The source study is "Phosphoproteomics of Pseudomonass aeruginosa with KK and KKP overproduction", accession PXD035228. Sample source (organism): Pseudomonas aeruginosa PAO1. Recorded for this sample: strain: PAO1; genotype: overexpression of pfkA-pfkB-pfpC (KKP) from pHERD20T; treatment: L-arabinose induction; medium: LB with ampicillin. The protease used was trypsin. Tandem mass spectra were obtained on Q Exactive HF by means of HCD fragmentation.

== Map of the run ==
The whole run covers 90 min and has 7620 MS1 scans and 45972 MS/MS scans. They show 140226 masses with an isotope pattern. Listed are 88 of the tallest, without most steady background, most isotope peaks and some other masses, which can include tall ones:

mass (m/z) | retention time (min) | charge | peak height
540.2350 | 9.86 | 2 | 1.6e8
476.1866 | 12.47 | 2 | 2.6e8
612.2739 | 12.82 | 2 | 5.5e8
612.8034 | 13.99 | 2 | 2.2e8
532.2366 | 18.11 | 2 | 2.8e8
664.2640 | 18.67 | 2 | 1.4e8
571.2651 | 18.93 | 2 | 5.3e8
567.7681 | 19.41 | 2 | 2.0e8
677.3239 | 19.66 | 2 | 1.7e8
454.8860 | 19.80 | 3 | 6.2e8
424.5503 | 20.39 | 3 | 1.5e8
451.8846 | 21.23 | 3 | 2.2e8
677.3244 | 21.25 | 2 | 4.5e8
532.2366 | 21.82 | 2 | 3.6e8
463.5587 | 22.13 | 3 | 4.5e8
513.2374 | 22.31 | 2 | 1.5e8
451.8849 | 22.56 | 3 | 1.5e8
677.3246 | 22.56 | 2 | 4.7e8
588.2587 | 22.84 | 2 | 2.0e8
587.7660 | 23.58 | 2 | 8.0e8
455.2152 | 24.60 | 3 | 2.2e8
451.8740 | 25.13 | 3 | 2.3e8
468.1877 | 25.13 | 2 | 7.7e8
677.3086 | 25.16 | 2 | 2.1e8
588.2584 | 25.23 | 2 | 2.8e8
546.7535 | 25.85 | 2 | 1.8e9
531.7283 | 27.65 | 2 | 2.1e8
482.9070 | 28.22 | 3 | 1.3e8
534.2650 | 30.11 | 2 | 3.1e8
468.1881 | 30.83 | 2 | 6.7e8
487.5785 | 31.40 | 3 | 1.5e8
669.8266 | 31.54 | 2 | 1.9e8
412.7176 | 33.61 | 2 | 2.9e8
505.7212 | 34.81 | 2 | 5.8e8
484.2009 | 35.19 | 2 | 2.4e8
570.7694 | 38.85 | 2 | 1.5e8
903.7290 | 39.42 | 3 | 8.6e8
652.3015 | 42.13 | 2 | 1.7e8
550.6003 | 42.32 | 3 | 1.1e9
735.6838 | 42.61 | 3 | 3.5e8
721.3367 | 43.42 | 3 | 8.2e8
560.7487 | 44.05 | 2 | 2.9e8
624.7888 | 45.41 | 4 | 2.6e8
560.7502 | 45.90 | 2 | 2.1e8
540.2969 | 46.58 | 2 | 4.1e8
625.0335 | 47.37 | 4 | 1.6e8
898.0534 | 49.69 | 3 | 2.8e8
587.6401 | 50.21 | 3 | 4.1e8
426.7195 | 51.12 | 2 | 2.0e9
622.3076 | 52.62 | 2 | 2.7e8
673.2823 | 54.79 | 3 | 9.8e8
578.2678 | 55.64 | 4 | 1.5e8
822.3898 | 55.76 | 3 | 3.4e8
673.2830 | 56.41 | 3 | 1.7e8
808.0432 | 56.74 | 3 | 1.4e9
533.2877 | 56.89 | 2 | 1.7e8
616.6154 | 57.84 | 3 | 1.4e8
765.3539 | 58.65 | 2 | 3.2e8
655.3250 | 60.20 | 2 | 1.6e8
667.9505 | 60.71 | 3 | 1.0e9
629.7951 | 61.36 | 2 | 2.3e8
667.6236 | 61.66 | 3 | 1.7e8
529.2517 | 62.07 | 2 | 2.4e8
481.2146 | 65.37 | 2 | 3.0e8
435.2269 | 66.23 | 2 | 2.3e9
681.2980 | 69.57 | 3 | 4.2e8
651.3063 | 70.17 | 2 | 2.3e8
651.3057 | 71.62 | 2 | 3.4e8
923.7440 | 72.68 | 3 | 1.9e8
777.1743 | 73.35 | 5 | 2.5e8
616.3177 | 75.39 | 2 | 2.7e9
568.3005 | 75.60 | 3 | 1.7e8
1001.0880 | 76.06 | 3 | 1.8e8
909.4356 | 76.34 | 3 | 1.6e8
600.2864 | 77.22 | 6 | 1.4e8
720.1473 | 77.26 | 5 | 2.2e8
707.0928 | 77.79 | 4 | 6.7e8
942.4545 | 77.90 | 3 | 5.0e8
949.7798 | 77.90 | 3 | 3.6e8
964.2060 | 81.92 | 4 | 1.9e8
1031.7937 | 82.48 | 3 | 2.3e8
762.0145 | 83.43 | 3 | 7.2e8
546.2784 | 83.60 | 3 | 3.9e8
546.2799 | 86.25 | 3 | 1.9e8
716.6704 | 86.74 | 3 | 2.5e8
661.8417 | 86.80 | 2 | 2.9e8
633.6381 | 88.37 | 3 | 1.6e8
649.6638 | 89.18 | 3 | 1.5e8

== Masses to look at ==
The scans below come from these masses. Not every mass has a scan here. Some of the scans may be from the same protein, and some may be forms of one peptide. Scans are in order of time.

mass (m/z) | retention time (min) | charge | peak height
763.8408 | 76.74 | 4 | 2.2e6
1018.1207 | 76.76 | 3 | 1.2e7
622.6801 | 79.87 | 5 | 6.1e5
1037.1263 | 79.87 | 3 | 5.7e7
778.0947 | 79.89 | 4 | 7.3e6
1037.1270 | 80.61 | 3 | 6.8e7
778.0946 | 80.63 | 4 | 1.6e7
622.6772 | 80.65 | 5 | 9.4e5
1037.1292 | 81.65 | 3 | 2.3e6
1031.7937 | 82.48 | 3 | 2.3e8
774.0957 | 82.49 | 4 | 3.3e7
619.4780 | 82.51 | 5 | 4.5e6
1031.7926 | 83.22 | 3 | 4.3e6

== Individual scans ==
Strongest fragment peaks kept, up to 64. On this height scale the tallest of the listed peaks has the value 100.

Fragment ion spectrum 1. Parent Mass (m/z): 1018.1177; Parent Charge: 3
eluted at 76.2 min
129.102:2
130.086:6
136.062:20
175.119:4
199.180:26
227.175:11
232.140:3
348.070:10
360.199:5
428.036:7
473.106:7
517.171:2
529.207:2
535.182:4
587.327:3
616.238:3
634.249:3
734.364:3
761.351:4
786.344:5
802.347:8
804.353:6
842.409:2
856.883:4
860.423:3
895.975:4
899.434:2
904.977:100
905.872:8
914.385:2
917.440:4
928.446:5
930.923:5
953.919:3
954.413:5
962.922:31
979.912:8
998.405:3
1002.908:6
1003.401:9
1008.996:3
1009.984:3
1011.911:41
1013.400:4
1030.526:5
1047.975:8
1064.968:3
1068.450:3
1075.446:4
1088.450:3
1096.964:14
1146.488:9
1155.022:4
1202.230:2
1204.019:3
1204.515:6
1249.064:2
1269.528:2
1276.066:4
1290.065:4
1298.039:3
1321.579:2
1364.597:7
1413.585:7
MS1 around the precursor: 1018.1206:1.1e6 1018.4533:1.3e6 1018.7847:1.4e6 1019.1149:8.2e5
Peak assignments: 175.119 y1, 199.180 a2, 227.175 b2, 232.140 y2, 360.199 y4, 529.207 int. PDGQM, 587.327 y6, 734.364 y7, 761.351 b8, 842.409 b9-H2O, 856.883 y17-H3PO4++, 860.423 b9, 899.434 b10-H2O, 905.872 y17++, 917.440 b10, 928.446 y9, 962.922 y19-H3PO4++, 979.912 y19-CH4SO++, 1002.908 y19-H2O++, 1003.401 y19-NH3++, 1011.911 y19++, 1030.526 b11, 1047.975 y21-H3PO4++, 1064.968 y21-CH4SO++, 1068.450 y20++, 1088.450 y21-NH3++, 1096.964 y21++, 1146.488 y22++, 1155.022 y23-H3PO4++, 1204.019 y23++, 1204.515 y23++ 13C, 1249.064 y25-H3PO4++, 1269.528 y24++, 1298.039 y25++, 1364.597 y28-H3PO4++, 1413.585 y28++
Suggested sequence: LISGSGMDVGLPDGQMGNS(+79.97)EVGHM(+15.99)NLGAGR
Posterior probability: 0.99
From: 2,3-bisphosphoglycerate-independent phosphoglycerate mutase (gpmI, Q9HU53)

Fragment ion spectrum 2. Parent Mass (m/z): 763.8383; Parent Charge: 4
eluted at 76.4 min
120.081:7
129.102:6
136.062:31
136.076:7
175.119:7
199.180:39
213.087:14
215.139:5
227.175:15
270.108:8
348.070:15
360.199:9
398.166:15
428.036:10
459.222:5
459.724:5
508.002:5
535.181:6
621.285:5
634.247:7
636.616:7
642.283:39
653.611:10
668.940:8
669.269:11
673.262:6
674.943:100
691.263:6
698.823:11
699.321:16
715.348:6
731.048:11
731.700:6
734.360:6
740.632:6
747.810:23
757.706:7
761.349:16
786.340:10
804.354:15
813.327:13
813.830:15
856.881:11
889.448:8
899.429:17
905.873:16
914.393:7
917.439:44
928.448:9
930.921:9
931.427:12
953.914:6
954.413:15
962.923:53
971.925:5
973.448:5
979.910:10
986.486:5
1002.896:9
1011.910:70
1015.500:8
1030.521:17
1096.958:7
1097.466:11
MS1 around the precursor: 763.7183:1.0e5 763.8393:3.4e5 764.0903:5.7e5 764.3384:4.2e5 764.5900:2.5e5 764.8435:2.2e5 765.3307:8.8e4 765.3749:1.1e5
The same neutral mass as scan 1, in a different charge state and at about the same time. Recurring here: that scan's b11, y1, y4, y7, y9, y17++, y19++ and y21++.
Peak assignments: 175.119 y1, 199.180 a2, 213.087 int. PD, 227.175 b2, 270.108 int. PDG, 360.199 y4, 398.166 int. PDGQ, 674.943 y19+++, 698.823 y14-H3PO4++, 699.321 y14-H3PO4++ 13C, 734.360 y7, 747.810 y14++, 761.349 b8, 813.327 y15++, 813.830 y15++ 13C, 856.881 y17-H3PO4++, 889.448 a10, 899.429 b10-H2O, 905.873 y17++, 914.393 y18-H3PO4++, 917.439 b10, 928.448 y9, 962.923 y19-H3PO4++, 979.910 y19-CH4SO++, 1002.896 y19-H2O++, 1011.910 y19++, 1030.521 b11, 1096.958 y21++, 1097.466 y21++ 13C
Suggested sequence: LISGSGMDVGLPDGQMGNS(+79.97)EVGHM(+15.99)NLGAGR
Posterior probability: 0.90
From: 2,3-bisphosphoglycerate-independent phosphoglycerate mutase (gpmI, Q9HU53)

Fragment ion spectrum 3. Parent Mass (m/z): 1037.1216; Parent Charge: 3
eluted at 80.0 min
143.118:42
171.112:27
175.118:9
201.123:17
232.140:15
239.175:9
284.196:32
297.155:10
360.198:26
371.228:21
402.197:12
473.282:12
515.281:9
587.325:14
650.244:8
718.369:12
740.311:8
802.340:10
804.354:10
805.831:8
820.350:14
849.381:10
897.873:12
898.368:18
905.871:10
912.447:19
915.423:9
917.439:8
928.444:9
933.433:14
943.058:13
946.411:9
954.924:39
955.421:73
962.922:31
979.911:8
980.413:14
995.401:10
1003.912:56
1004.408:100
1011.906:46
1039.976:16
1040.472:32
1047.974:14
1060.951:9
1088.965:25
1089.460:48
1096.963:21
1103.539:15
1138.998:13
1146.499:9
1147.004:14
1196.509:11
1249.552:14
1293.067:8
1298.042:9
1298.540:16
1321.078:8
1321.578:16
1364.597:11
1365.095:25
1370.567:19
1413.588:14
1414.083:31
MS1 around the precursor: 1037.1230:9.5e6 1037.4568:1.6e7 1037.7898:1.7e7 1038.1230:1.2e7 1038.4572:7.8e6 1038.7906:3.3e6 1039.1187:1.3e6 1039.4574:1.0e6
Relative to scan 1, this peptide measures about 57.01 Da heavier. The peaks in common include scan 1's y1, y2, y4, y6, y25++ and y28++.
Peak assignments: 143.118 a2, 171.112 b2, 175.118 y1, 201.123 int. IS, 232.140 y2, 284.196 b3, 360.198 y4, 371.228 b4, 473.282 y5, 515.281 b6, 587.325 y6, 718.369 y7, 897.873 y17++, 898.368 y17++ 13C, 912.447 y9, 915.423 b10-H2O, 933.433 b10, 954.924 y19-H3PO4++, 955.421 y19-H3PO4++ 13C, 980.413 y29+++, 995.401 y19-NH3++, 1003.912 y19++, 1004.408 y19++ 13C, 1039.976 y21-H3PO4++, 1040.472 y21-H3PO4++ 13C, 1088.965 y21++, 1089.460 y21++ 13C, 1103.539 b12, 1196.509 b24++, 1298.042 y25++, 1298.540 y25++ 13C, 1321.078 y27-H3PO4++, 1321.578 y27-H3PO4++ 13C, 1364.597 y28-H3PO4++, 1365.095 y28-H3PO4++ 13C, 1413.588 y28++, 1414.083 y28++ 13C
Suggested sequence: GLISGSGM(+15.99)DVGLPDGQMGNS(+79.97)EVGHMNLGAGR
Posterior probability: 0.95
From: 2,3-bisphosphoglycerate-independent phosphoglycerate mutase (gpmI, Q9HU53)

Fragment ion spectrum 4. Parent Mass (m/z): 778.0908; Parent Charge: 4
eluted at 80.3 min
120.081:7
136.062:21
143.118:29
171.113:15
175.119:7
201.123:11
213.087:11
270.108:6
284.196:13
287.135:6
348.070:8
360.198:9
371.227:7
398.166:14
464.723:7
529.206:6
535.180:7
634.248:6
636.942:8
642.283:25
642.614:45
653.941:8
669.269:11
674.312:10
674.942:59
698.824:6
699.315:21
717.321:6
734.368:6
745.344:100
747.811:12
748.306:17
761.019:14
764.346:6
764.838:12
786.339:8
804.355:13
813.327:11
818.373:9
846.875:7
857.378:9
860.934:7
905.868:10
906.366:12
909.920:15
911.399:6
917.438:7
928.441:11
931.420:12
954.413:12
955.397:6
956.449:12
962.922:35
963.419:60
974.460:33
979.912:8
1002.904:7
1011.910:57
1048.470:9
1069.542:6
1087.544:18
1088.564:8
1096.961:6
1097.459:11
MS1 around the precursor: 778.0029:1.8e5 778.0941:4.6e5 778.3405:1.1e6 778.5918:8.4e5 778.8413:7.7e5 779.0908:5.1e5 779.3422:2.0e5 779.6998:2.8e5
Same neutral mass as scan 3, at another charge and at about the same time. A modification may sit on another residue here, which would move the fragments between the two sites. Recurring here: scan 3's b2, b3, b4, y1 and y4.
Peak assignments: 143.118 a2, 171.113 b2, 175.119 y1, 201.123 int. IS, 213.087 int. PD, 270.108 int. PDG, 284.196 b3, 360.198 y4, 371.227 b4, 398.166 int. PDGQ, 464.723 y9++, 529.206 int. PDGQM, 674.942 y19+++, 698.824 y14-H3PO4++, 747.811 y14++, 748.306 y14++ 13C, 764.346 y15-H3PO4++, 813.327 y15++, 818.373 b9, 905.868 y17++, 906.366 y17++ 13C, 917.438 b10, 928.441 y9, 956.449 b11-H2O, 962.922 y19-H3PO4++, 963.419 y19-H3PO4++ 13C, 974.460 b11, 979.912 y19-CH4SO++, 1002.904 y19-H2O++, 1011.910 y19++, 1069.542 b12-H2O, 1087.544 b12, 1096.961 y21++, 1097.459 y21++ 13C
Suggested sequence: GLISGSGMDVGLPDGQMGNS(+79.97)EVGHM(+15.99)NLGAGR
Posterior probability: 0.90
From: 2,3-bisphosphoglycerate-independent phosphoglycerate mutase (gpmI, Q9HU53)

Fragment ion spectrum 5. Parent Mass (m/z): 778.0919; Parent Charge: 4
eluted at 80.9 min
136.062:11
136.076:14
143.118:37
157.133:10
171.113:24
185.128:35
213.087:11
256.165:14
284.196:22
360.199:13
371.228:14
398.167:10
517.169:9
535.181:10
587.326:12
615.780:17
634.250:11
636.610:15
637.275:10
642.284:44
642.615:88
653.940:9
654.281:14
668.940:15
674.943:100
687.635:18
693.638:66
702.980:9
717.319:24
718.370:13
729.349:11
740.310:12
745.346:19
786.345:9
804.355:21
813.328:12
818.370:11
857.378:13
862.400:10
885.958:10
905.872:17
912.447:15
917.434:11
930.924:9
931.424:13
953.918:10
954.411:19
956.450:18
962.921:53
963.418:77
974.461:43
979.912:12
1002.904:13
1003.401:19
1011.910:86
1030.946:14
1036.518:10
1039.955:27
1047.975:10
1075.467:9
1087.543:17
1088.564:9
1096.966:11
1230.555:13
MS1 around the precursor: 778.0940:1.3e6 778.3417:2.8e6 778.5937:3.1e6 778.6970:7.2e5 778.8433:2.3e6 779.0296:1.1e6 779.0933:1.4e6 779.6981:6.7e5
Same precursor as scan 4. A modification may sit on another residue here, which would move the fragments between the two sites. Recurring here: that scan's b11, b12, y4, y15++, y17++, y19++, y19+++ and y21++.
Peak assignments: 143.118 a2, 171.113 b2, 213.087 int. PD, 284.196 b3, 360.199 y4, 371.228 b4, 398.167 int. PDGQ, 587.326 y6, 654.281 y12++, 674.943 y19+++, 718.370 y7, 813.328 y15++, 818.370 b9, 905.872 y17++, 912.447 y9, 917.434 b10, 956.450 b11-H2O, 962.921 y19-H3PO4++, 963.418 y19-H3PO4++ 13C, 974.461 b11, 979.912 y19-CH4SO++, 1002.904 y19-H2O++, 1003.401 y19-NH3++, 1011.910 y19++, 1047.975 y21-H3PO4++, 1087.543 b12, 1096.966 y21++
Suggested sequence: GLISGSGMDVGLPDGQM(+15.99)GNS(+79.97)EVGHMNLGAGR
Posterior probability: 0.90
From: 2,3-bisphosphoglycerate-independent phosphoglycerate mutase (gpmI, Q9HU53)

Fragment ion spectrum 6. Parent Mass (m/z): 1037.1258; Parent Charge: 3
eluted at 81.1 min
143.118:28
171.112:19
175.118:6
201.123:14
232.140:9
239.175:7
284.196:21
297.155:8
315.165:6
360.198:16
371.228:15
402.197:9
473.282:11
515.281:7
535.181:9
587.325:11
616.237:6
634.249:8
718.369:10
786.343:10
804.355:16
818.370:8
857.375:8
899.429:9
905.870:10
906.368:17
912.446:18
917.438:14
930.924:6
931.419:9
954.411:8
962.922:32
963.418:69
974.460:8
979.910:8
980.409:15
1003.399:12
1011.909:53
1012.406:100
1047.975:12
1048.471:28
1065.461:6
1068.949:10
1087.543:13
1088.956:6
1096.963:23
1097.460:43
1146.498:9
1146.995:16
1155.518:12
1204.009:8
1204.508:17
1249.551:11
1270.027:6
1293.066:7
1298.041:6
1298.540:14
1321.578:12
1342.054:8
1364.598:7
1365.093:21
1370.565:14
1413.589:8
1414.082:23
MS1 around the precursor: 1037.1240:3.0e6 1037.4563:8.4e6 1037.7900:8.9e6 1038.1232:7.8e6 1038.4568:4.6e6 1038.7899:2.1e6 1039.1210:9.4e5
The same precursor as scan 3. A modification may sit on another residue here, which would move the fragments between the two sites. The peaks in common include that scan's y2, y4, y5, y6, y7, y9, y25++ and y28++.
Peak assignments: 143.118 a2, 171.112 b2, 175.118 y1, 201.123 int. IS, 232.140 y2, 284.196 b3, 360.198 y4, 371.228 b4, 473.282 y5, 515.281 b6, 587.325 y6, 718.369 y7, 818.370 b9, 899.429 b10-H2O, 905.870 y17++, 906.368 y17++ 13C, 912.446 y9, 917.438 b10, 962.922 y19-H3PO4++, 963.418 y19-H3PO4++ 13C, 974.460 b11, 979.910 y19-CH4SO++, 980.409 y19-CH4SO++ 13C, 1003.399 y19-NH3++, 1011.909 y19++, 1012.406 y19++ 13C, 1047.975 y21-H3PO4++, 1048.471 y21-H3PO4++ 13C, 1087.543 b12, 1096.963 y21++, 1097.460 y21++ 13C, 1146.498 y22++, 1146.995 y22++ 13C, 1204.009 y23++, 1204.508 y23++ 13C, 1298.041 y25++, 1298.540 y25++ 13C, 1364.598 y28-H3PO4++, 1365.093 y28-H3PO4++ 13C, 1413.589 y28++, 1414.082 y28++ 13C
Suggested sequence: GLISGSGMDVGLPDGQM(+15.99)GNS(+79.97)EVGHMNLGAGR
Posterior probability: 0.99
From: 2,3-bisphosphoglycerate-independent phosphoglycerate mutase (gpmI, Q9HU53)

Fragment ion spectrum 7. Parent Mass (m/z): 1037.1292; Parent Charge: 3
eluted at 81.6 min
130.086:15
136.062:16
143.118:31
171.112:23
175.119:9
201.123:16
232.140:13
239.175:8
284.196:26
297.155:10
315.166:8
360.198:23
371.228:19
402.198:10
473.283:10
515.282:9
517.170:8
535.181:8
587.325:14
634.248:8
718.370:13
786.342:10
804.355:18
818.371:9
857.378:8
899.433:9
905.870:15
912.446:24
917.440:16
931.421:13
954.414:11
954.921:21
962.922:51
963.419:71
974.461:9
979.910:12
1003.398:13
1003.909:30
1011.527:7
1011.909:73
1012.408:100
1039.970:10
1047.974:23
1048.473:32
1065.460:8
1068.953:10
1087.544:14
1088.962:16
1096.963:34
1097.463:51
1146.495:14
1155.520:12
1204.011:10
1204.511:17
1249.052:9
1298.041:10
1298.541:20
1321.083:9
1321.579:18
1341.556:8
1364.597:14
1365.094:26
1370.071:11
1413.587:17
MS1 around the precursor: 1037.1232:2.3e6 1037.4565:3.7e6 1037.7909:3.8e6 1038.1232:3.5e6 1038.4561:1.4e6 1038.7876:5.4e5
The same precursor as scan 6. Recurring here: scan 6's y9, y17++, y19++, y21++, y22++, y23++, y25++ and y28++.
Peak assignments: 143.118 a2, 171.112 b2, 175.119 y1, 201.123 int. IS, 232.140 y2, 284.196 b3, 360.198 y4, 371.228 b4, 473.283 y5, 515.282 b6, 587.325 y6, 718.370 y7, 818.371 b9, 899.433 b10-H2O, 905.870 y17++, 912.446 y9, 917.440 b10, 962.922 y19-H3PO4++, 963.419 y19-H3PO4++ 13C, 974.461 b11, 979.910 y19-CH4SO++, 1003.398 y19-NH3++, 1003.909 y19-NH3++ 13C, 1011.909 y19++, 1012.408 y19++ 13C, 1047.974 y21-H3PO4++, 1048.473 y21-H3PO4++ 13C, 1087.544 b12, 1096.963 y21++, 1097.463 y21++ 13C, 1146.495 y22++, 1204.011 y23++, 1204.511 y23++ 13C, 1249.052 y25-H3PO4++, 1298.041 y25++, 1298.541 y25++ 13C, 1321.083 y27-H3PO4++, 1321.579 y27-H3PO4++ 13C, 1341.556 y26++, 1364.597 y28-H3PO4++, 1365.094 y28-H3PO4++ 13C, 1370.071 y27++, 1413.587 y28++
Suggested sequence: GLISGSGMDVGLPDGQM(+15.99)GNS(+79.97)EVGHMNLGAGR
Posterior probability: 0.99
From: 2,3-bisphosphoglycerate-independent phosphoglycerate mutase (gpmI, Q9HU53)

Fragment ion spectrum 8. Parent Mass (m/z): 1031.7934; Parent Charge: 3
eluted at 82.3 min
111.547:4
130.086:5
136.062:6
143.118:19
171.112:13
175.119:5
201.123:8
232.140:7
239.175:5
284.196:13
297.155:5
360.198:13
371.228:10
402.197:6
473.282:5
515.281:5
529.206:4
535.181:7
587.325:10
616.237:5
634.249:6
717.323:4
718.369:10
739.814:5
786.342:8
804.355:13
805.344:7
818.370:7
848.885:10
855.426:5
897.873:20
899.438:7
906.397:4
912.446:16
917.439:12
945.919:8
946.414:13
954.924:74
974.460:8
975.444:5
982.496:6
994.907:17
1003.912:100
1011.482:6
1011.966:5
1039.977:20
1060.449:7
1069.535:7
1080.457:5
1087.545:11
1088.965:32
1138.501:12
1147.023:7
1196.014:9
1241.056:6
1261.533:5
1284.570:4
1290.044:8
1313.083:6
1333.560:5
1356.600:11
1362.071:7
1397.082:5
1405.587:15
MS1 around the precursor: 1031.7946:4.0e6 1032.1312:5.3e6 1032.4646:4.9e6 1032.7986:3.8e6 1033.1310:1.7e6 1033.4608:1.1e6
Compared with scan 4, the neutral mass is about 15.98 Da lighter. Shared peaks include scan 4's b3, b4, b9, b10, b11, b12, y1 and y4. Moved by the same mass, divided by the ion's charge: that scan's y9 to 912.446, y14++ to 739.814, y17++ to 897.873, y19++ to 1003.912, y21++ to 1088.965.
Peak assignments: 143.118 a2, 171.112 b2, 175.119 y1, 201.123 int. IS, 232.140 y2, 284.196 b3, 360.198 y4, 371.228 b4, 473.282 y5, 515.281 b6, 529.206 int. PDGQM, 587.325 y6, 718.369 y7, 739.814 y14++, 818.370 b9, 848.885 y17-H3PO4++, 855.426 y8, 897.873 y17++, 906.397 y18-H3PO4++, 912.446 y9, 917.439 b10, 954.924 y19-H3PO4++, 974.460 b11, 994.907 y19-H2O++, 1003.912 y19++, 1039.977 y21-H3PO4++, 1060.449 y20++, 1069.535 b12-H2O, 1080.457 y21-NH3++, 1087.545 b12, 1088.965 y21++, 1138.501 y22++, 1147.023 y23-H3PO4++, 1196.014 y23++, 1241.056 y25-H3PO4++, 1261.533 y24++, 1284.570 y26-H3PO4++, 1290.044 y25++, 1313.083 y27-H3PO4++, 1333.560 y26++, 1356.600 y28-H3PO4++, 1362.071 y27++, 1397.082 y28-NH3++, 1405.587 y28++
Suggested sequence: GLISGSGMDVGLPDGQMGNS(+79.97)EVGHMNLGAGR
Posterior probability: 0.99
From: 2,3-bisphosphoglycerate-independent phosphoglycerate mutase (gpmI, Q9HU53)

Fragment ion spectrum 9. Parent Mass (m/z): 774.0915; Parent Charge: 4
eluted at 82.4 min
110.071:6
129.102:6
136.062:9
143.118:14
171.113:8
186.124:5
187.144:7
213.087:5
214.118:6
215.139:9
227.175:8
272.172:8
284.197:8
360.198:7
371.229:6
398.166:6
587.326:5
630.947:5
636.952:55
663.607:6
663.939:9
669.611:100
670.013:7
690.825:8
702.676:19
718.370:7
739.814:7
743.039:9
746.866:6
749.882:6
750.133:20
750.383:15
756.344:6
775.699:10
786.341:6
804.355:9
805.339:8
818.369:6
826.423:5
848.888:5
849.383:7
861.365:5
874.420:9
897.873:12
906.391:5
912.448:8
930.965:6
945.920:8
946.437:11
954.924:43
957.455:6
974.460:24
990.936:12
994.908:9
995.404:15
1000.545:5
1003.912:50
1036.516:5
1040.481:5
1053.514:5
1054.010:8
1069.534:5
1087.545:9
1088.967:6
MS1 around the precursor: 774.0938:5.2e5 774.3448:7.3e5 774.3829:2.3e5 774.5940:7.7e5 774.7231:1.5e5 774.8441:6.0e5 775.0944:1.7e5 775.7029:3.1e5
The same neutral mass as scan 8, in a different charge state and at about the same time. Recurring here: scan 8's y4, y6, y7, y9, y14++, y17++, y19++ and y21++.
Peak assignments: 110.071 H immonium, 143.118 a2, 171.113 b2, 213.087 int. PD, 227.175 int. LI, 284.197 b3, 360.198 y4, 371.229 b4, 398.166 int. PDGQ, 587.326 y6, 669.611 y19+++, 690.825 y14-H3PO4++, 718.370 y7, 739.814 y14++, 756.344 y15-H3PO4++, 805.339 y15++, 818.369 b9, 848.888 y17-H3PO4++, 849.383 y17-H3PO4++ 13C, 897.873 y17++, 906.391 y18-H3PO4++, 912.448 y9, 954.924 y19-H3PO4++, 974.460 b11, 994.908 y19-H2O++, 995.404 y19-NH3++, 1003.912 y19++, 1069.534 b12-H2O, 1087.545 b12, 1088.967 y21++
Suggested sequence: GLISGSGMDVGLPDGQMGNS(+79.97)EVGHMNLGAGR
Posterior probability: 0.99
From: 2,3-bisphosphoglycerate-independent phosphoglycerate mutase (gpmI, Q9HU53)

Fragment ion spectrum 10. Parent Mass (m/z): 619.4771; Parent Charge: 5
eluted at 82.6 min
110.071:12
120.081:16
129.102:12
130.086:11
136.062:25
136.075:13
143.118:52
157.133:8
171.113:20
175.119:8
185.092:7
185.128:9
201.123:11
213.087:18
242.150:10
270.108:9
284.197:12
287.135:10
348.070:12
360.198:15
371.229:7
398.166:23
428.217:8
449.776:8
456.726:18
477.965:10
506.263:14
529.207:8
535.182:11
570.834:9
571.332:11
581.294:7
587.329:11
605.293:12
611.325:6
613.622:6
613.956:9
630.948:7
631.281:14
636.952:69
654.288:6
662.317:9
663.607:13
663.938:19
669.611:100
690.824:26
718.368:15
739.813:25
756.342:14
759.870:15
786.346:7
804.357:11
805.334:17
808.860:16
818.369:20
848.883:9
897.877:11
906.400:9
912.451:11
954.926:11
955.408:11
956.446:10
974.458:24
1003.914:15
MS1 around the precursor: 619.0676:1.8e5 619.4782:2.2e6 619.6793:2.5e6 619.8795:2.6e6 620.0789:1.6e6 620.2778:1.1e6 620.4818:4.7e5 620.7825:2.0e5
The same neutral mass as scan 8, in a different charge state and at about the same time. Recurring here: that scan's y1, y4, y6, y7, y9, y14++, y17++ and y19++.
Peak assignments: 110.071 H immonium, 143.118 a2, 171.113 b2, 175.119 y1, 185.092 int. PD-CO, 201.123 int. IS, 213.087 int. PD, 242.150 int. LGA, 270.108 int. PDG, 284.197 b3, 360.198 y4, 371.229 b4, 398.166 int. PDGQ, 428.217 y8++, 456.726 y9++, 506.263 y10++, 529.207 int. PDGQM, 587.329 y6, 605.293 y12-H3PO4++, 654.288 y12++, 662.317 y13-H3PO4++, 669.611 y19+++, 690.824 y14-H3PO4++, 718.368 y7, 739.813 y14++, 756.342 y15-H3PO4++, 805.334 y15++, 818.369 b9, 848.883 y17-H3PO4++, 897.877 y17++, 906.400 y18-H3PO4++, 912.451 y9, 954.926 y19-H3PO4++, 956.446 b11-H2O, 974.458 b11, 1003.914 y19++
Suggested sequence: GLISGSGMDVGLPDGQMGNS(+79.97)EVGHMNLGAGR
Posterior probability: 0.99
From: 2,3-bisphosphoglycerate-independent phosphoglycerate mutase (gpmI, Q9HU53)

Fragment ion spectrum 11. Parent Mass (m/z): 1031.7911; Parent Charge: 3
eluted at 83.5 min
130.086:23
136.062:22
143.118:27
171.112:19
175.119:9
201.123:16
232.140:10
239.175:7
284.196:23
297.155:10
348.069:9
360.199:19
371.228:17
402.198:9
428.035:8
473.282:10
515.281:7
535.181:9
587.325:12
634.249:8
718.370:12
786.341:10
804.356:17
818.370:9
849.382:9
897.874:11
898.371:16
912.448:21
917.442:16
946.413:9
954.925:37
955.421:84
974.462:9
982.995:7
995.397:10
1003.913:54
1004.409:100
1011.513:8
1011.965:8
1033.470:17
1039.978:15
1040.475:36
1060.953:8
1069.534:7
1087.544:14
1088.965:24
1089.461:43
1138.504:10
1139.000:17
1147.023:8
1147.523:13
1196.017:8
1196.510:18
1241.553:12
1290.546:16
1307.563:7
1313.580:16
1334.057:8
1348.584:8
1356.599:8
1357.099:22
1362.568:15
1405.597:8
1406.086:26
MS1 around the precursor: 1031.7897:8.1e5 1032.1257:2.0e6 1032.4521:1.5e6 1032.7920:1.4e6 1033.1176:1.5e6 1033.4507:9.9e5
The same neutral mass as scan 10, at another charge. Recurring here: that scan's b11, y1, y4, y6, y7, y9, y17++ and y19++.
Peak assignments: 143.118 a2, 171.112 b2, 175.119 y1, 201.123 int. IS, 232.140 y2, 284.196 b3, 360.199 y4, 371.228 b4, 473.282 y5, 515.281 b6, 587.325 y6, 718.370 y7, 818.370 b9, 897.874 y17++, 898.371 y17++ 13C, 912.448 y9, 917.442 b10, 954.925 y19-H3PO4++, 974.462 b11, 995.397 y19-NH3++, 1003.913 y19++, 1004.409 y19++ 13C, 1011.513 y10, 1039.978 y21-H3PO4++, 1040.475 y21-H3PO4++ 13C, 1069.534 b12-H2O, 1087.544 b12, 1088.965 y21++, 1089.461 y21++ 13C, 1138.504 y22++, 1139.000 y22++ 13C, 1147.023 y23-H3PO4++, 1147.523 y23-H3PO4++ 13C, 1196.017 y23++, 1196.510 y23++ 13C, 1307.563 y12, 1356.599 y28-H3PO4++, 1357.099 y28-H3PO4++ 13C, 1405.597 y28++
Suggested sequence: GLISGSGMDVGLPDGQMGNS(+79.97)EVGHMNLGAGR
Posterior probability: 0.99
From: 2,3-bisphosphoglycerate-independent phosphoglycerate mutase (gpmI, Q9HU53)

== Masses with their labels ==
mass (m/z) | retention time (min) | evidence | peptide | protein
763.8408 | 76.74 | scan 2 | LISGSGMDVGLPDGQMGNS(+79.97)EVGHM(+15.99)NLGAGR | gpmI
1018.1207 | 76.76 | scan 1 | LISGSGMDVGLPDGQMGNS(+79.97)EVGHM(+15.99)NLGAGR | gpmI
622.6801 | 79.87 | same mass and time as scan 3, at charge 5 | GLISGSGM(+15.99)DVGLPDGQMGNS(+79.97)EVGHMNLGAGR | gpmI
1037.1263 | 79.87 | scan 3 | GLISGSGM(+15.99)DVGLPDGQMGNS(+79.97)EVGHMNLGAGR | gpmI
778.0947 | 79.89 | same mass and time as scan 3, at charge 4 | GLISGSGM(+15.99)DVGLPDGQMGNS(+79.97)EVGHMNLGAGR | gpmI
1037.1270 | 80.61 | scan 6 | GLISGSGMDVGLPDGQM(+15.99)GNS(+79.97)EVGHMNLGAGR | gpmI
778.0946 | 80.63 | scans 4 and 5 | GLISGSGMDVGLPDGQM(+15.99)GNS(+79.97)EVGHMNLGAGR | gpmI
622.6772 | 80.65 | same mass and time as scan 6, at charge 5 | GLISGSGMDVGLPDGQM(+15.99)GNS(+79.97)EVGHMNLGAGR | gpmI
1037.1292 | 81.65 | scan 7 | GLISGSGMDVGLPDGQM(+15.99)GNS(+79.97)EVGHMNLGAGR | gpmI
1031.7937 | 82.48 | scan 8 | GLISGSGMDVGLPDGQMGNS(+79.97)EVGHMNLGAGR | gpmI
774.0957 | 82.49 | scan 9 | GLISGSGMDVGLPDGQMGNS(+79.97)EVGHMNLGAGR | gpmI
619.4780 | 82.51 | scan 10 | GLISGSGMDVGLPDGQMGNS(+79.97)EVGHMNLGAGR | gpmI
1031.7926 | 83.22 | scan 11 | GLISGSGMDVGLPDGQMGNS(+79.97)EVGHMNLGAGR | gpmI

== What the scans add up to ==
- Scans 1, 2, 3, 4, 5, 6, 7, 8, 9, 10 and 11: 2 peptides of 2,3-bisphosphoglycerate-independent phosphoglycerate mutase (gpmI, Q9HU53). These scans cover residues 45-75 of its 515 residues.